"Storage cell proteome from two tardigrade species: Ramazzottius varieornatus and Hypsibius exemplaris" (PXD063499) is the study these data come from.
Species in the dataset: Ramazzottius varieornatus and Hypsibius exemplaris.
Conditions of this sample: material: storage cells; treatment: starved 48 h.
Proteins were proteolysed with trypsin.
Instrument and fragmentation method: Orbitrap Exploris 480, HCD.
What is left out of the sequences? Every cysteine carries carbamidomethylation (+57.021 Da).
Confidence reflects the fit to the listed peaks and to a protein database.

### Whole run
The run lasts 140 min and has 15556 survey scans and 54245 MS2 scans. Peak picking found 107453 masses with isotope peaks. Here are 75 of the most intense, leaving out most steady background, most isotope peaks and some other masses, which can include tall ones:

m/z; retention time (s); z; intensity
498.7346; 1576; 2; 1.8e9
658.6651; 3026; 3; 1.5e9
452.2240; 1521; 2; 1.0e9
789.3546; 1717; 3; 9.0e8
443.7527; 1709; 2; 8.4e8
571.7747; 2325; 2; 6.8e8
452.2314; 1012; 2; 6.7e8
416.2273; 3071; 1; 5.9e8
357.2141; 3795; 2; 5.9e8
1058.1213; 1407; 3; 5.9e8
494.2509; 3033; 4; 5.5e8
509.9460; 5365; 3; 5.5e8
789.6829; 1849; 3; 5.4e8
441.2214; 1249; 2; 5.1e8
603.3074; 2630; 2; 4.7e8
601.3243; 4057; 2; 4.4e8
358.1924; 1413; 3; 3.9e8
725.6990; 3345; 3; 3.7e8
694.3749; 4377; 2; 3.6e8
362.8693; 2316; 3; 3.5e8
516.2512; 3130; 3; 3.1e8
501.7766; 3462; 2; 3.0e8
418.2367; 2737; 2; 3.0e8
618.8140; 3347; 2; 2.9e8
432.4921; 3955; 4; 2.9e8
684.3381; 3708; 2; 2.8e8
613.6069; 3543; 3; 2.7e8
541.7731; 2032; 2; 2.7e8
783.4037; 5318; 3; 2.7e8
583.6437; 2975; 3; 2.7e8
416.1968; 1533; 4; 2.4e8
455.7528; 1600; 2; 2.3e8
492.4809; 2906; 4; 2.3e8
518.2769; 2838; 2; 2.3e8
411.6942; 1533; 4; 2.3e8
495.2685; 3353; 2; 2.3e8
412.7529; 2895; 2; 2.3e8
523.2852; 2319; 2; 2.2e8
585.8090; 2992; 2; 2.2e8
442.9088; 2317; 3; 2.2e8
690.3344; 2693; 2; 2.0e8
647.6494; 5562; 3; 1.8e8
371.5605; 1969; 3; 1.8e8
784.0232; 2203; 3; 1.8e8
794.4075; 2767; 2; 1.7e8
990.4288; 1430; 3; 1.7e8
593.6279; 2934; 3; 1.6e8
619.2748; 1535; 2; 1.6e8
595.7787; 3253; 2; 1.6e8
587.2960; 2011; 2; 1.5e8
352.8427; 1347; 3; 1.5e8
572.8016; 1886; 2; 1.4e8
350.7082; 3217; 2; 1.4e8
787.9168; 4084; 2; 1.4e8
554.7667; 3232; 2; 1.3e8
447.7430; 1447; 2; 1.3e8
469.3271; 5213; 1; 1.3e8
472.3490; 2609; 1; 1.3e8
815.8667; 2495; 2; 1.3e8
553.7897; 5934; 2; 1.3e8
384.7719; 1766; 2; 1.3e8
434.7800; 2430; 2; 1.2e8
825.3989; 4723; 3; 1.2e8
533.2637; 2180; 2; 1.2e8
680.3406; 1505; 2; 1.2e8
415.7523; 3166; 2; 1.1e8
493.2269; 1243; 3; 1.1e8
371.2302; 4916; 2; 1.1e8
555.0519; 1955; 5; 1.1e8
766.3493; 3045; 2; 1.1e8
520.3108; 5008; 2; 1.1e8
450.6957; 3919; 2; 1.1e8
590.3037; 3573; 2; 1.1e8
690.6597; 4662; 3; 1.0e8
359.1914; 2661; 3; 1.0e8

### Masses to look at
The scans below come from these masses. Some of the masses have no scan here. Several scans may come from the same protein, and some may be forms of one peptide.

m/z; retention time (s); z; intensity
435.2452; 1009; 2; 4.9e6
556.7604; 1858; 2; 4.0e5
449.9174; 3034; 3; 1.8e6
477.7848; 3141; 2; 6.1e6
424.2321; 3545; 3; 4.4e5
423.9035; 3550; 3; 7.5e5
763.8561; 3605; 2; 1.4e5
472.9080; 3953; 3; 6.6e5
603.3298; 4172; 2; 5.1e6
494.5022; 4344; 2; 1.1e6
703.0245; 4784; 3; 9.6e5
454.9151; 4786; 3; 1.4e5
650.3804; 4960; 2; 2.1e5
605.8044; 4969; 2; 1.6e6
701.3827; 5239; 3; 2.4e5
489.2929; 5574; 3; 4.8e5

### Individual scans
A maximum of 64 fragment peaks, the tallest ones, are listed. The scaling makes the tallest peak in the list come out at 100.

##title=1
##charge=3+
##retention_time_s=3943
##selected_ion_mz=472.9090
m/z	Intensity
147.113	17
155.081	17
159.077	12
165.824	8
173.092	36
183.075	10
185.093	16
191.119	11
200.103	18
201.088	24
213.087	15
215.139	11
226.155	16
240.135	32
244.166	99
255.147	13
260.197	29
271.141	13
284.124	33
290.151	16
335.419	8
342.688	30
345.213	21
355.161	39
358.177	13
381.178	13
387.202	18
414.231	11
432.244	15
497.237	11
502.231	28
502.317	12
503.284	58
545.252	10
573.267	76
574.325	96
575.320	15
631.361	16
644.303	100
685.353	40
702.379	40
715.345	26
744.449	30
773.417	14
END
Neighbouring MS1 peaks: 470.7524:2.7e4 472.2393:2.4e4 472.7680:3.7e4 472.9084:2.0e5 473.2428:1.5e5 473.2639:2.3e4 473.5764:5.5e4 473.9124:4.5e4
Proposed peptide: DPAAFAAAQAASTPK
Estimated probability: 99%
Alternatives: none in contention
Annotation: {"147.113": "y(1)", "244.166": "y(2)", "345.213": "y(3)", "432.244": "y(4)", "503.284": "y(5)", "574.325": "y(6)", "702.379": "y(7)", "773.417": "y(8)", "213.087": "b(2)", "284.124": "b(3)", "355.161": "b(4)", "502.231": "b(5)", "573.267": "b(6)", "644.303": "b(7)", "715.345": "b(8)", "226.155": "y(2)-H2O", "414.231": "y(4)-H2O", "685.353": "y(7)-NH3", "342.688": "y(7)-H2O²⁺", "185.093": "a(2)", "159.077": "int(AS)", "200.103": "int(AQ)", "240.135": "int(PAA)", "271.141": "int(AAQ)", "290.151": "int(AAF)", "387.202": "int(PAAF)"}

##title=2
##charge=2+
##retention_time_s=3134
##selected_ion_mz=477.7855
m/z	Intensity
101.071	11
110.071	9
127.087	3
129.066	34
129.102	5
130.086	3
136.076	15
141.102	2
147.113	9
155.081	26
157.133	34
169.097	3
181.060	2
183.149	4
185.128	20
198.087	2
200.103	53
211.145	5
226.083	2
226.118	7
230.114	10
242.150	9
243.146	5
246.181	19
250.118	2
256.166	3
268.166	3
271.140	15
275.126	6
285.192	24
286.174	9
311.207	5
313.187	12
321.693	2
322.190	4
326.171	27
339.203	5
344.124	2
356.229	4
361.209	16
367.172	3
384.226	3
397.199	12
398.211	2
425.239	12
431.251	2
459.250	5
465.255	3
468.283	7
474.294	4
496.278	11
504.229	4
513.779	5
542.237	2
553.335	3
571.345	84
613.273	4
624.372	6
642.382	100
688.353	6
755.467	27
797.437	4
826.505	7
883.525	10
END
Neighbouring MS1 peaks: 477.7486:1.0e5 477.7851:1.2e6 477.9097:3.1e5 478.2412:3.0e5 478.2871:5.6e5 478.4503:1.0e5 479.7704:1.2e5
Proposed peptide: AGAIAPIDVK
Estimated probability: 99%
Alternatives: none in contention
Annotation: {"147.113": "y(1)", "246.181": "y(2)", "361.209": "y(3)", "474.294": "y(4)", "571.345": "y(5)", "286.174": "y(5)²⁺", "642.382": "y(6)", "321.693": "y(6)²⁺", "755.467": "y(7)", "826.505": "y(8)", "883.525": "y(9)", "129.066": "b(2)", "200.103": "b(3)", "313.187": "b(4)", "384.226": "b(5)", "129.102": "y(1)-H2O", "130.086": "y(1)-NH3", "553.335": "y(5)-H2O", "624.372": "y(6)-H2O", "101.071": "a(2)", "285.192": "a(4)", "356.229": "a(5)", "141.102": "int(AP-CO)", "157.133": "int(AI-CO)", "169.097": "int(AP)", "183.149": "int(PI-CO)", "185.128": "int(AI)", "211.145": "int(PI)", "242.150": "int(GAI)", "256.166": "int(AIA)", "326.171": "int(PID)", "425.239": "int(PIDV)"}

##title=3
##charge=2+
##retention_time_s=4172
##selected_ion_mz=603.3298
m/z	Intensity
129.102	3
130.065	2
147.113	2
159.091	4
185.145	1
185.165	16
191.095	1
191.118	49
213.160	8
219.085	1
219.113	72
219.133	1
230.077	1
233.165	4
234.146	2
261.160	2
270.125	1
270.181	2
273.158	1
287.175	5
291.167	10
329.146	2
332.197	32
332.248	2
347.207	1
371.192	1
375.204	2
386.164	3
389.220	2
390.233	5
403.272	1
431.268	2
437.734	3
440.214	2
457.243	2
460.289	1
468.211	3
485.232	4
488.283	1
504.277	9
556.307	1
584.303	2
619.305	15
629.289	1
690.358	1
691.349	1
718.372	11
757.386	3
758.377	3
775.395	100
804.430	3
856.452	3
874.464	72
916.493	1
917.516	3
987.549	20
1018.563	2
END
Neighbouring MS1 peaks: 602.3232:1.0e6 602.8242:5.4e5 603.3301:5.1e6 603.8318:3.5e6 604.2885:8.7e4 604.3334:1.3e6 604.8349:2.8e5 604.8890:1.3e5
Proposed peptide: AFIVGVDNVGSK
Estimated probability: 99%
Alternatives: none in contention
Annotation: {"147.113": "y(1)", "234.146": "y(2)", "291.167": "y(3)", "390.233": "y(4)", "504.277": "y(5)", "619.305": "y(6)", "718.372": "y(7)", "775.395": "y(8)", "874.464": "y(9)", "437.734": "y(9)²⁺", "987.549": "y(10)", "219.113": "b(2)", "332.197": "b(3)", "431.268": "b(4)", "488.283": "b(5)", "129.102": "y(1)-H2O", "273.158": "y(3)-H2O", "757.386": "y(8)-H2O", "856.452": "y(9)-H2O", "191.118": "a(2)", "403.272": "a(4)", "460.289": "a(5)", "185.165": "int(IV-CO)", "213.160": "int(IV)", "230.077": "int(DN)", "233.165": "int(FI-CO)", "261.160": "int(FI)", "270.181": "int(IVG)", "329.146": "int(VDN)", "371.192": "int(VGVD)", "386.164": "int(GVDN)"}

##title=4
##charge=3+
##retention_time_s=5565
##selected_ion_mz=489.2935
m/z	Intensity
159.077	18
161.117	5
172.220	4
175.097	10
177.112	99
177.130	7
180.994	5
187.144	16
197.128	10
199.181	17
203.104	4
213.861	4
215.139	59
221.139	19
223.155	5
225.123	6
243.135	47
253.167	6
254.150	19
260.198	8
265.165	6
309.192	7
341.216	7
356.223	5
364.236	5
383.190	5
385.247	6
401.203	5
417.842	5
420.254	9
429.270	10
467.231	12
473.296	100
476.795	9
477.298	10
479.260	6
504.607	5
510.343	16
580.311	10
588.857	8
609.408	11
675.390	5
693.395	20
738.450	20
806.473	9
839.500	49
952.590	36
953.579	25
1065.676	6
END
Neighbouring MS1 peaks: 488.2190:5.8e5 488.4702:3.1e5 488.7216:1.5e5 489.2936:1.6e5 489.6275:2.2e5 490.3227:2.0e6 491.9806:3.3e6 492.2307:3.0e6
Proposed peptide: GTIEILTEVHLIK
Estimated probability: 99%
Alternatives: none in contention
Annotation: {"260.198": "y(2)", "187.144": "y(3)²⁺", "510.343": "y(4)", "609.408": "y(5)", "738.450": "y(6)", "839.500": "y(7)", "420.254": "y(7)²⁺", "952.590": "y(8)", "476.795": "y(8)²⁺", "1065.676": "y(9)", "159.077": "b(2)", "401.203": "b(4)", "588.857": "y(10)-H2O²⁺", "254.150": "b(3)-H2O", "383.190": "b(4)-H2O", "364.236": "int(HLI)", "479.260": "int(EVHL)", "477.298": "y(8)²⁺ 13C"}

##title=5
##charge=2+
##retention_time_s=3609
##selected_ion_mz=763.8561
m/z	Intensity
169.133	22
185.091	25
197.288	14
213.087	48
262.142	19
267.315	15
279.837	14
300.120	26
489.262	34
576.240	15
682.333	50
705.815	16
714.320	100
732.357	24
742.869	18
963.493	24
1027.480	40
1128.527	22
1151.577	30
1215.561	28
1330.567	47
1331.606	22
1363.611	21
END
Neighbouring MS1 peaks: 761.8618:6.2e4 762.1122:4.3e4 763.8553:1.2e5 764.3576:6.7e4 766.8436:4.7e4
Proposed peptide: VPDSTYEM[Oxidation]VGGLDK
Estimated probability: 98%
Alternatives: none in contention
Annotation: {"262.142": "y(2)", "489.262": "y(5)", "1027.480": "y(9)", "1128.527": "y(10)", "1215.561": "y(11)", "1330.567": "y(12)", "714.320": "y(13)²⁺", "705.815": "y(13)-NH3²⁺", "169.133": "a(2)", "185.091": "int(PD-CO)", "213.087": "int(PD)", "300.120": "int(PDS)"}

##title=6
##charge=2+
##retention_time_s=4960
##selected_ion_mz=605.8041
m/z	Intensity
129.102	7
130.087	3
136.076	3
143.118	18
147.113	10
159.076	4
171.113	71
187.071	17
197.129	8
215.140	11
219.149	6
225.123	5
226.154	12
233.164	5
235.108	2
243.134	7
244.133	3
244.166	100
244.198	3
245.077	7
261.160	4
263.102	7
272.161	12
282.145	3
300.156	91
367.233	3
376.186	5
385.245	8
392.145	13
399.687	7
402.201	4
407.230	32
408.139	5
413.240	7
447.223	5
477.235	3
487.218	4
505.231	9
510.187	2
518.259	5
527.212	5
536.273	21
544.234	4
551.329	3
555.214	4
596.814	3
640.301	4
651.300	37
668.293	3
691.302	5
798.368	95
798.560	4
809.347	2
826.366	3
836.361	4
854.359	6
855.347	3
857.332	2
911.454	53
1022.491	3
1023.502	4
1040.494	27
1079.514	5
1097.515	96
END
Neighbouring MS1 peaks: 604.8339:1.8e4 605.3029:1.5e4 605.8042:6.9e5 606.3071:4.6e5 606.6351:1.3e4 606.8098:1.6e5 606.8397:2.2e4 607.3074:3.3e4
Proposed peptide: LGELFDEYPK
Estimated probability: 99%
Alternatives: none in contention
Annotation: {"147.113": "y(1)", "244.166": "y(2)", "407.230": "y(3)", "536.273": "y(4)", "651.300": "y(5)", "798.368": "y(6)", "399.687": "y(6)²⁺", "911.454": "y(7)", "1040.494": "y(8)", "1097.515": "y(9)", "171.113": "b(2)", "300.156": "b(3)", "413.240": "b(4)", "129.102": "y(1)-H2O", "130.087": "y(1)-NH3", "226.154": "y(2)-H2O", "518.259": "y(4)-H2O", "447.223": "y(7)-H2O²⁺", "1022.491": "y(8)-H2O", "1079.514": "y(9)-H2O", "282.145": "b(3)-H2O", "143.118": "a(2)", "272.161": "a(3)", "385.245": "a(4)", "159.076": "int(GE-CO)", "187.071": "int(GE)", "215.140": "int(EL-CO)", "225.123": "int(EL-H2O)", "233.164": "int(LF-CO)", "235.108": "int(FD-CO)", "243.134": "int(EL)", "245.077": "int(DE)", "261.160": "int(LF)", "263.102": "int(FD)", "376.186": "int(LFD)", "392.145": "int(FDE)", "408.139": "int(DEY)", "505.231": "int(ELFD)", "136.076": "immonium Y", "1023.502": "y(8)-H2O 13C"}

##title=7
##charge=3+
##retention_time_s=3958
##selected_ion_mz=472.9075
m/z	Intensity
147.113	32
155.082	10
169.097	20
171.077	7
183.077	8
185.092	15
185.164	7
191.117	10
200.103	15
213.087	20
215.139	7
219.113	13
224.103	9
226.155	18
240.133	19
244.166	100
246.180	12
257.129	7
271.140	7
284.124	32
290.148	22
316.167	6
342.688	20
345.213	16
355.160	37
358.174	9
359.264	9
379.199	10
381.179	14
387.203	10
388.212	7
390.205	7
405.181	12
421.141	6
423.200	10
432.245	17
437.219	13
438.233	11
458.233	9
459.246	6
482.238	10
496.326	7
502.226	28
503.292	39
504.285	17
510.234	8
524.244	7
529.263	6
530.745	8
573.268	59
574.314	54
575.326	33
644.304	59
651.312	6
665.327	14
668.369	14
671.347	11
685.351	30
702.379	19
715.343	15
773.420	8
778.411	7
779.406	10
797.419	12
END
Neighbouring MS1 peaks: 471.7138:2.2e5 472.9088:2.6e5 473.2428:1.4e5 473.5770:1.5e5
Same precursor as scan 1 and at about the same time. The peaks in common include that scan's b(8), y(1), y(2), y(3), y(4), y(6), y(7) and y(8).
Proposed peptide: DPAAFAAAQAASTPK
Estimated probability: 99%
Alternatives: none in contention
Annotation: {"147.113": "y(1)", "244.166": "y(2)", "345.213": "y(3)", "432.245": "y(4)", "574.314": "y(6)", "702.379": "y(7)", "773.420": "y(8)", "213.087": "b(2)", "284.124": "b(3)", "355.160": "b(4)", "502.226": "b(5)", "573.268": "b(6)", "644.304": "b(7)", "715.343": "b(8)", "226.155": "y(2)-H2O", "685.351": "y(7)-NH3", "342.688": "y(7)-H2O²⁺", "185.092": "a(2)", "169.097": "int(PA)", "191.117": "int(AF-CO)", "200.103": "int(AQ)", "219.113": "int(AF)", "240.133": "int(PAA)", "271.140": "int(AAQ)", "290.148": "int(AAF)", "358.174": "int(QAAS)", "387.203": "int(PAAF)"}

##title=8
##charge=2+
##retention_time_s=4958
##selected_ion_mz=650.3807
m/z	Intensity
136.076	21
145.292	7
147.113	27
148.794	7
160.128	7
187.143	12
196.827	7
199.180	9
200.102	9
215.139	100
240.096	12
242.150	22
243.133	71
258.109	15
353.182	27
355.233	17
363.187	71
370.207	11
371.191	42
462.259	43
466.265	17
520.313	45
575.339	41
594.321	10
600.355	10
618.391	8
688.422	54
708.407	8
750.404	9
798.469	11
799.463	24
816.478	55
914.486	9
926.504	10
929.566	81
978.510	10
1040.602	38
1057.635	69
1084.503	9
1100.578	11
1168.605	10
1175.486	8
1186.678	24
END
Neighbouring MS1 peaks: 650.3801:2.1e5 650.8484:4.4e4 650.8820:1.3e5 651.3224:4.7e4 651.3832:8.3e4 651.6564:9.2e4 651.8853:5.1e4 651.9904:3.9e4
Proposed peptide: IEQLQLLVSEK
Estimated probability: 99%
Alternatives: none in contention
Annotation: {"147.113": "y(1)", "363.187": "y(3)", "462.259": "y(4)", "575.339": "y(5)", "688.422": "y(6)", "816.478": "y(7)", "929.566": "y(8)", "1057.635": "y(9)", "1186.678": "y(10)", "243.133": "b(2)", "371.191": "b(3)", "798.469": "y(7)-H2O", "799.463": "y(7)-NH3", "1040.602": "y(9)-NH3", "520.313": "y(9)-H2O²⁺", "353.182": "b(3)-H2O", "466.265": "b(4)-H2O", "594.321": "b(5)-H2O", "215.139": "a(2)", "240.096": "int(EQ-H2O)", "242.150": "int(QL)", "258.109": "int(EQ)", "355.233": "int(LQL)", "370.207": "int(QLQ)"}

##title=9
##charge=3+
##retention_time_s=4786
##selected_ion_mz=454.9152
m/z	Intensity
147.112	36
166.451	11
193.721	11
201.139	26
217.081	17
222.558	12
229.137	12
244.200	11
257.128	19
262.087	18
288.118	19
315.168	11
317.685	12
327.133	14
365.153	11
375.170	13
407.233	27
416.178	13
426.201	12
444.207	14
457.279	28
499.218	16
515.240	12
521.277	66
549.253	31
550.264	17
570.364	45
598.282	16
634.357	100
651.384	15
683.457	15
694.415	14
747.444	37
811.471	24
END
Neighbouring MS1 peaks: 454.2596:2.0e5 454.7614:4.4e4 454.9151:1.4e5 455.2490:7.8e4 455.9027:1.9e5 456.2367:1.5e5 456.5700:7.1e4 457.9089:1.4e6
Proposed peptide: VGASEATLLNM[Oxidation]LK
Estimated probability: 99%
Alternatives: none in contention
Annotation: {"147.112": "y(1)", "407.233": "y(3)", "521.277": "y(4)", "634.357": "y(5)", "317.685": "y(5)²⁺", "747.444": "y(6)", "315.168": "b(4)", "444.207": "b(5)", "515.240": "b(6)", "457.279": "y(4)-CH4SO", "570.364": "y(5)-CH4SO", "426.201": "b(5)-H2O", "598.282": "b(7)-H2O", "217.081": "int(SE)", "262.087": "int(NM[Oxidation])", "288.118": "int(ASE)", "375.170": "int(LNM[Oxidation])"}

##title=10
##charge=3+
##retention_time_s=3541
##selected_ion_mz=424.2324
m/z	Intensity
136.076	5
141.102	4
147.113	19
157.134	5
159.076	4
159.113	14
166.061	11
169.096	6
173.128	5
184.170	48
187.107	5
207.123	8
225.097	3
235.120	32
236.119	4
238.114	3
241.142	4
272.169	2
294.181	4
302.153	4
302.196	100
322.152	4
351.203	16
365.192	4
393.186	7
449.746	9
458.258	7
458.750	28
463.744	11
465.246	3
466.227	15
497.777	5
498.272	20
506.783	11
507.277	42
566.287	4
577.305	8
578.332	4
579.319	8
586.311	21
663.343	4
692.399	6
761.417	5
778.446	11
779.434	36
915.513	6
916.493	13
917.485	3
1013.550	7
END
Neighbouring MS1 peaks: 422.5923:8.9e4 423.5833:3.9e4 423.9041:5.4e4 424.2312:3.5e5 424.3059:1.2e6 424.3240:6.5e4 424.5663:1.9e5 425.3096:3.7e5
Proposed peptide: VSAPHSILN[Deamidated]GFK
Estimated probability: 99%
Alternatives: none in contention
Annotation: {"147.113": "y(1)", "294.181": "y(2)", "351.203": "y(3)", "466.227": "y(4)", "579.319": "y(5)", "692.399": "y(6)", "779.434": "y(7)", "916.493": "y(8)", "458.750": "y(8)²⁺", "1013.550": "y(9)", "507.277": "y(9)²⁺", "586.311": "y(11)²⁺", "187.107": "b(2)", "761.417": "y(7)-H2O", "449.746": "y(8)-H2O²⁺", "498.272": "y(9)-H2O²⁺", "577.305": "y(11)-H2O²⁺", "169.096": "b(2)-H2O", "159.113": "a(2)", "159.076": "int(SA)", "207.123": "int(PH-CO)", "225.097": "int(HS)", "235.120": "int(PH)", "322.152": "int(PHS)", "393.186": "int(SAPH)"}

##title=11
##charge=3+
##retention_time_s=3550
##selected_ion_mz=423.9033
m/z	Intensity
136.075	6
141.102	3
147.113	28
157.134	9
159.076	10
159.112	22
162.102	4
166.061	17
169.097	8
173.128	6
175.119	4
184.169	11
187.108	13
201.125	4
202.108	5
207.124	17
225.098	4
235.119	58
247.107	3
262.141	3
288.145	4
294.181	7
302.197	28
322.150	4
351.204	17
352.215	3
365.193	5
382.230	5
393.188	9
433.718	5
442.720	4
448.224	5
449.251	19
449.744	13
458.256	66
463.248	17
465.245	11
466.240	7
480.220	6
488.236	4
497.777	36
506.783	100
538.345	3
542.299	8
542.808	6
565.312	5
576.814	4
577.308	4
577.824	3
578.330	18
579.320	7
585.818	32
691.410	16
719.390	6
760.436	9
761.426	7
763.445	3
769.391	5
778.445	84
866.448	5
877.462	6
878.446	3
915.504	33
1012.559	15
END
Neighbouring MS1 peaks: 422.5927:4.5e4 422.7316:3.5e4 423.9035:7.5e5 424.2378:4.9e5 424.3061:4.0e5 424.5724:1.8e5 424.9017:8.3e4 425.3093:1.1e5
Against scan 10, this peptide measures about 0.99 Da lighter. Shared peaks include scan 10's b(2), y(1), y(2) and y(3). Shifted by that mass: that scan's y(4) to 465.245, y(5) to 578.330, y(6) to 691.410, y(7) to 778.445, y(8) to 915.504.
Proposed peptide: VSAPHSILNGFK
Estimated probability: 99%
Alternatives: none in contention
Annotation: {"147.113": "y(1)", "294.181": "y(2)", "351.204": "y(3)", "465.245": "y(4)", "578.330": "y(5)", "691.410": "y(6)", "778.445": "y(7)", "915.504": "y(8)", "458.256": "y(8)²⁺", "1012.559": "y(9)", "506.783": "y(9)²⁺", "542.299": "y(10)²⁺", "585.818": "y(11)²⁺", "187.108": "b(2)", "760.436": "y(7)-H2O", "761.426": "y(7)-NH3", "449.251": "y(8)-H2O²⁺", "449.744": "y(8)-NH3²⁺", "497.777": "y(9)-H2O²⁺", "576.814": "y(11)-H2O²⁺", "577.308": "y(11)-NH3²⁺", "169.097": "b(2)-H2O", "159.112": "a(2)", "159.076": "int(SA)", "173.128": "int(SI-CO)", "201.125": "int(SI)", "207.124": "int(PH-CO)", "225.098": "int(HS)", "235.119": "int(PH)", "322.150": "int(PHS)", "393.188": "int(SAPH)"}

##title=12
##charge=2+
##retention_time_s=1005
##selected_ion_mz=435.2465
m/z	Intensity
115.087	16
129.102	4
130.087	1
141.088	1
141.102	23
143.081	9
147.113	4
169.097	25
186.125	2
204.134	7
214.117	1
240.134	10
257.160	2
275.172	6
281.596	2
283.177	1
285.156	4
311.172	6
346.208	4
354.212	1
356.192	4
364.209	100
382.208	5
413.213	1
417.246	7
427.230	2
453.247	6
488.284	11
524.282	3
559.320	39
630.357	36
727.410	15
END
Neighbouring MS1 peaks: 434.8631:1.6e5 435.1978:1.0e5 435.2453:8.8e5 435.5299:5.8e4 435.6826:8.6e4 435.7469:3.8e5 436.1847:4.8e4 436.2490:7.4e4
Proposed peptide: AAPAAAAAAGK
Estimated probability: 99%
Alternatives: none in contention
Annotation: {"147.113": "y(1)", "204.134": "y(2)", "275.172": "y(3)", "346.208": "y(4)", "417.246": "y(5)", "488.284": "y(6)", "559.320": "y(7)", "630.357": "y(8)", "727.410": "y(9)", "364.209": "y(9)²⁺", "143.081": "b(2)", "240.134": "b(3)", "311.172": "b(4)", "382.208": "b(5)", "453.247": "b(6)", "524.282": "b(7)", "129.102": "y(1)-H2O", "130.087": "y(1)-NH3", "186.125": "y(2)-H2O", "257.160": "y(3)-H2O", "115.087": "a(2)", "283.177": "a(4)", "354.212": "a(5)", "141.102": "int(AP-CO)", "169.097": "int(AP)", "214.117": "int(AAA)", "285.156": "int(AAAA)"}

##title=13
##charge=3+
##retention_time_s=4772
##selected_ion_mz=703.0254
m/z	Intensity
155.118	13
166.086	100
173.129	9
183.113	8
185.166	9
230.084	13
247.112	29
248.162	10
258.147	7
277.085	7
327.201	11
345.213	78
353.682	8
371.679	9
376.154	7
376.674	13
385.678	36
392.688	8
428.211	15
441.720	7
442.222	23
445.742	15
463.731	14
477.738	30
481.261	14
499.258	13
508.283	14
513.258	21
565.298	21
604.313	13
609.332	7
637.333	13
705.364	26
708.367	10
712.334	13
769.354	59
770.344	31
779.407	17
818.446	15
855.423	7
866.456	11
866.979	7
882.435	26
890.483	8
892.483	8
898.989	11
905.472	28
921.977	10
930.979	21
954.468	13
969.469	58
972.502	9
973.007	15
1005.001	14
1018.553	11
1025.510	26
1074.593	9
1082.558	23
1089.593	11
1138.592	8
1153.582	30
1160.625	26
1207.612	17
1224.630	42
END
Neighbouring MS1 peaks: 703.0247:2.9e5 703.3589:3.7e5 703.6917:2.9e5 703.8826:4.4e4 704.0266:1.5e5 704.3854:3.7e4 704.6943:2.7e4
Proposed peptide: VM[Oxidation]EGISHIAALSLGM[Oxidation]GYPTK
Estimated probability: 99%
Alternatives: none in contention
Annotation: {"248.162": "y(2)", "345.213": "y(3)", "508.283": "y(4)", "565.298": "y(5)", "712.334": "y(6)", "769.354": "y(7)", "882.435": "y(8)", "441.720": "y(8)²⁺", "969.469": "y(9)", "1082.558": "y(10)", "1153.582": "y(11)", "1224.630": "y(12)", "866.456": "y(17)²⁺", "930.979": "y(18)²⁺", "247.112": "b(2)", "376.154": "b(3)", "770.344": "b(7)", "385.678": "b(7)²⁺", "442.222": "b(8)²⁺", "954.468": "b(9)", "477.738": "b(9)²⁺", "1025.510": "b(10)", "513.258": "b(10)²⁺", "1138.592": "b(11)", "327.201": "y(3)-H2O", "818.446": "y(8)-CH4SO", "905.472": "y(9)-CH4SO", "1018.553": "y(10)-CH4SO", "1089.593": "y(11)-CH4SO", "1160.625": "y(12)-CH4SO", "921.977": "y(18)-H2O²⁺", "183.113": "b(2)-CH4SO", "376.674": "b(7)-H2O²⁺", "1074.593": "b(11)-CH4SO", "1207.612": "b(12)-H2O", "604.313": "b(12)-H2O²⁺", "258.147": "int(GIS)", "277.085": "int(M[Oxidation]E)"}

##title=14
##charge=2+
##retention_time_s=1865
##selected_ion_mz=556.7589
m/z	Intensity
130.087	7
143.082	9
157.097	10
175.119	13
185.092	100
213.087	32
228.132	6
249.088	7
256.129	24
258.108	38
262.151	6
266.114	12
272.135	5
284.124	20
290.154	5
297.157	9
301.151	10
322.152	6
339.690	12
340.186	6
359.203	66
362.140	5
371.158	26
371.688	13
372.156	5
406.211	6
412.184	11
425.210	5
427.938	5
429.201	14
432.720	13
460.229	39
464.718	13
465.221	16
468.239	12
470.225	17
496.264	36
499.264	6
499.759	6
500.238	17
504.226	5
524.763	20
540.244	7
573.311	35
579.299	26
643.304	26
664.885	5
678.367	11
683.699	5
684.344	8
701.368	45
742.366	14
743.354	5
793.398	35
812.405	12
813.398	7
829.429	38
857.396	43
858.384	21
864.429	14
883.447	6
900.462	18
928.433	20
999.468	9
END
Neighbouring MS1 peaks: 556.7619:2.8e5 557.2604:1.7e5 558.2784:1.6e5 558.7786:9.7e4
Proposed peptide: [Acetyl]-AAADVM[Oxidation]HPSR
Estimated probability: 99%
Alternatives: none in contention
Annotation: {"175.119": "y(1)", "262.151": "y(2)", "359.203": "y(3)", "496.264": "y(4)", "643.304": "y(5)", "322.152": "y(5)²⁺", "742.366": "y(6)", "371.688": "y(6)²⁺", "857.396": "y(7)", "429.201": "y(7)²⁺", "928.433": "y(8)", "464.718": "y(8)²⁺", "999.468": "y(9)", "500.238": "y(9)²⁺", "185.092": "b(2)", "256.129": "b(3)", "371.158": "b(4)", "470.225": "b(5)", "579.299": "y(5)-CH4SO", "290.154": "y(5)-CH4SO²⁺", "678.367": "y(6)-CH4SO", "339.690": "y(6)-CH4SO²⁺", "793.398": "y(7)-CH4SO", "864.429": "y(8)-CH4SO", "432.720": "y(8)-CH4SO²⁺", "468.239": "y(9)-CH4SO²⁺", "157.097": "a(2)", "228.132": "a(3)", "524.763": "precursor-CH4SO²⁺", "143.082": "int(AA)", "258.108": "int(AAD)", "362.140": "int(DVM[Oxidation])"}
Likely also present: DPAQQLGNNR (2+), giving b(2) 213.087, b(3) 284.124, b(4) 412.184, y(4) 460.229, b(5) 540.244, y(5) 573.311, y(6) 701.368, y(7) 829.429, y(8) 900.462

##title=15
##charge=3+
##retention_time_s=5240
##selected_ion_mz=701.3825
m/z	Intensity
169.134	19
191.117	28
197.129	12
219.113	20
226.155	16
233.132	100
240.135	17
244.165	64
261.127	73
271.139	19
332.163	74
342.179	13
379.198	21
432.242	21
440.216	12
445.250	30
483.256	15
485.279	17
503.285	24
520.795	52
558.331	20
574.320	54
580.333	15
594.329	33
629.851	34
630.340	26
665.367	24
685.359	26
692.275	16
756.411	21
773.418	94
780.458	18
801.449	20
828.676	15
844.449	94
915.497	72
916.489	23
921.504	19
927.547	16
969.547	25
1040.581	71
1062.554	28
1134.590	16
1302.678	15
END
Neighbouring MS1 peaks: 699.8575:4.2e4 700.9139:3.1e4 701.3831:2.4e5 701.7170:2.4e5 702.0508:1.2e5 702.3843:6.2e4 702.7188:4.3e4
Compared with scan 1, the neutral mass is about 685.42 Da heavier. Recurring here: scan 1's y(2), y(4), y(5), y(6) and y(8). Shifted by that mass: scan 1's b(3) to 969.547 (b(9) here), b(4) to 1040.581 (b(10) here).
Proposed peptide: M[Oxidation]LAILKDPAAFAAAQAASTPK
Estimated probability: 99%
Alternatives: none in contention
Annotation: {"244.165": "y(2)", "432.242": "y(4)", "503.285": "y(5)", "574.320": "y(6)", "773.418": "y(8)", "844.449": "y(9)", "915.497": "y(10)", "1062.554": "y(11)", "921.504": "y(19)²⁺", "261.127": "b(2)", "332.163": "b(3)", "445.250": "b(4)", "558.331": "b(5)", "801.449": "b(7)", "969.547": "b(9)", "485.279": "b(9)²⁺", "1040.581": "b(10)", "520.795": "b(10)²⁺", "594.329": "b(11)²⁺", "629.851": "b(12)²⁺", "665.367": "b(13)²⁺", "226.155": "y(2)-H2O", "685.359": "y(7)-NH3", "197.129": "b(2)-CH4SO", "756.411": "b(15)-NH3²⁺", "233.132": "a(2)", "191.117": "int(AF-CO)", "219.113": "int(AF)", "240.135": "int(PAA)", "271.139": "int(AAQ)", "342.179": "int(AAAQ)"}

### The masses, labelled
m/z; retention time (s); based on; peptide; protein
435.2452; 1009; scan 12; AAPAAAAAAGK; 60S acidic ribosomal protein P0 (A0A1D1W672)
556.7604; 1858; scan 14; [Acetyl]-AAADVM[Oxidation]HPSR; 26S proteasome regulatory subunit 8 (A0A1D1VK98)
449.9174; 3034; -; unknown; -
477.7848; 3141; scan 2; AGAIAPIDVK; 60S acidic ribosomal protein P0 (A0A1D1W672)
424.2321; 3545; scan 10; VSAPHSILN[Deamidated]GFK; 60S acidic ribosomal protein P0 (A0A1D1W672)
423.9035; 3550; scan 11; VSAPHSILNGFK; 60S acidic ribosomal protein P0 (A0A1D1W672)
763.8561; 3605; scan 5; VPDSTYEM[Oxidation]VGGLDK; 26S proteasome regulatory subunit 8 (A0A1D1VK98)
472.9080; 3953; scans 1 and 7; DPAAFAAAQAASTPK; 60S acidic ribosomal protein P0 (A0A1D1W672)
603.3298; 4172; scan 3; AFIVGVDNVGSK; 60S acidic ribosomal protein P0 (A0A1D1W672)
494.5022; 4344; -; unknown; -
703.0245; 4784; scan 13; VM[Oxidation]EGISHIAALSLGM[Oxidation]GYPTK; 60S acidic ribosomal protein P0 (A0A1D1W672)
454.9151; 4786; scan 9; VGASEATLLNM[Oxidation]LK; 60S acidic ribosomal protein P0 (A0A1D1W672)
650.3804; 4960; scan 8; IEQLQLLVSEK; 26S proteasome regulatory subunit 8 (A0A1D1VK98)
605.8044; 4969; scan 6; LGELFDEYPK; 60S acidic ribosomal protein P0 (A0A1D1W672)
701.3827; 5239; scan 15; M[Oxidation]LAILKDPAAFAAAQAASTPK; 60S acidic ribosomal protein P0 (A0A1D1W672)
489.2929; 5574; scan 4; GTIEILTEVHLIK; 60S acidic ribosomal protein P0 (A0A1D1W672)

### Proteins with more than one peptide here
- Scans 1, 2, 3, 4, 6, 7, 9, 10, 11, 12, 13 and 15: 10 peptides of 60S acidic ribosomal protein P0 (RvY_18550-1, A0A1D1W672). These scans cover residues 17-38, 113-122, 150-162, 167-179, 215-246 and 265-296 of its 325 residues.
- Scans 5, 8 and 14: 3 peptides of 26S proteasome regulatory subunit 8 (RvY_09993-1, A0A1D1VK98). These scans cover residues 2-11, 42-52 and 157-170 of its 420 residues.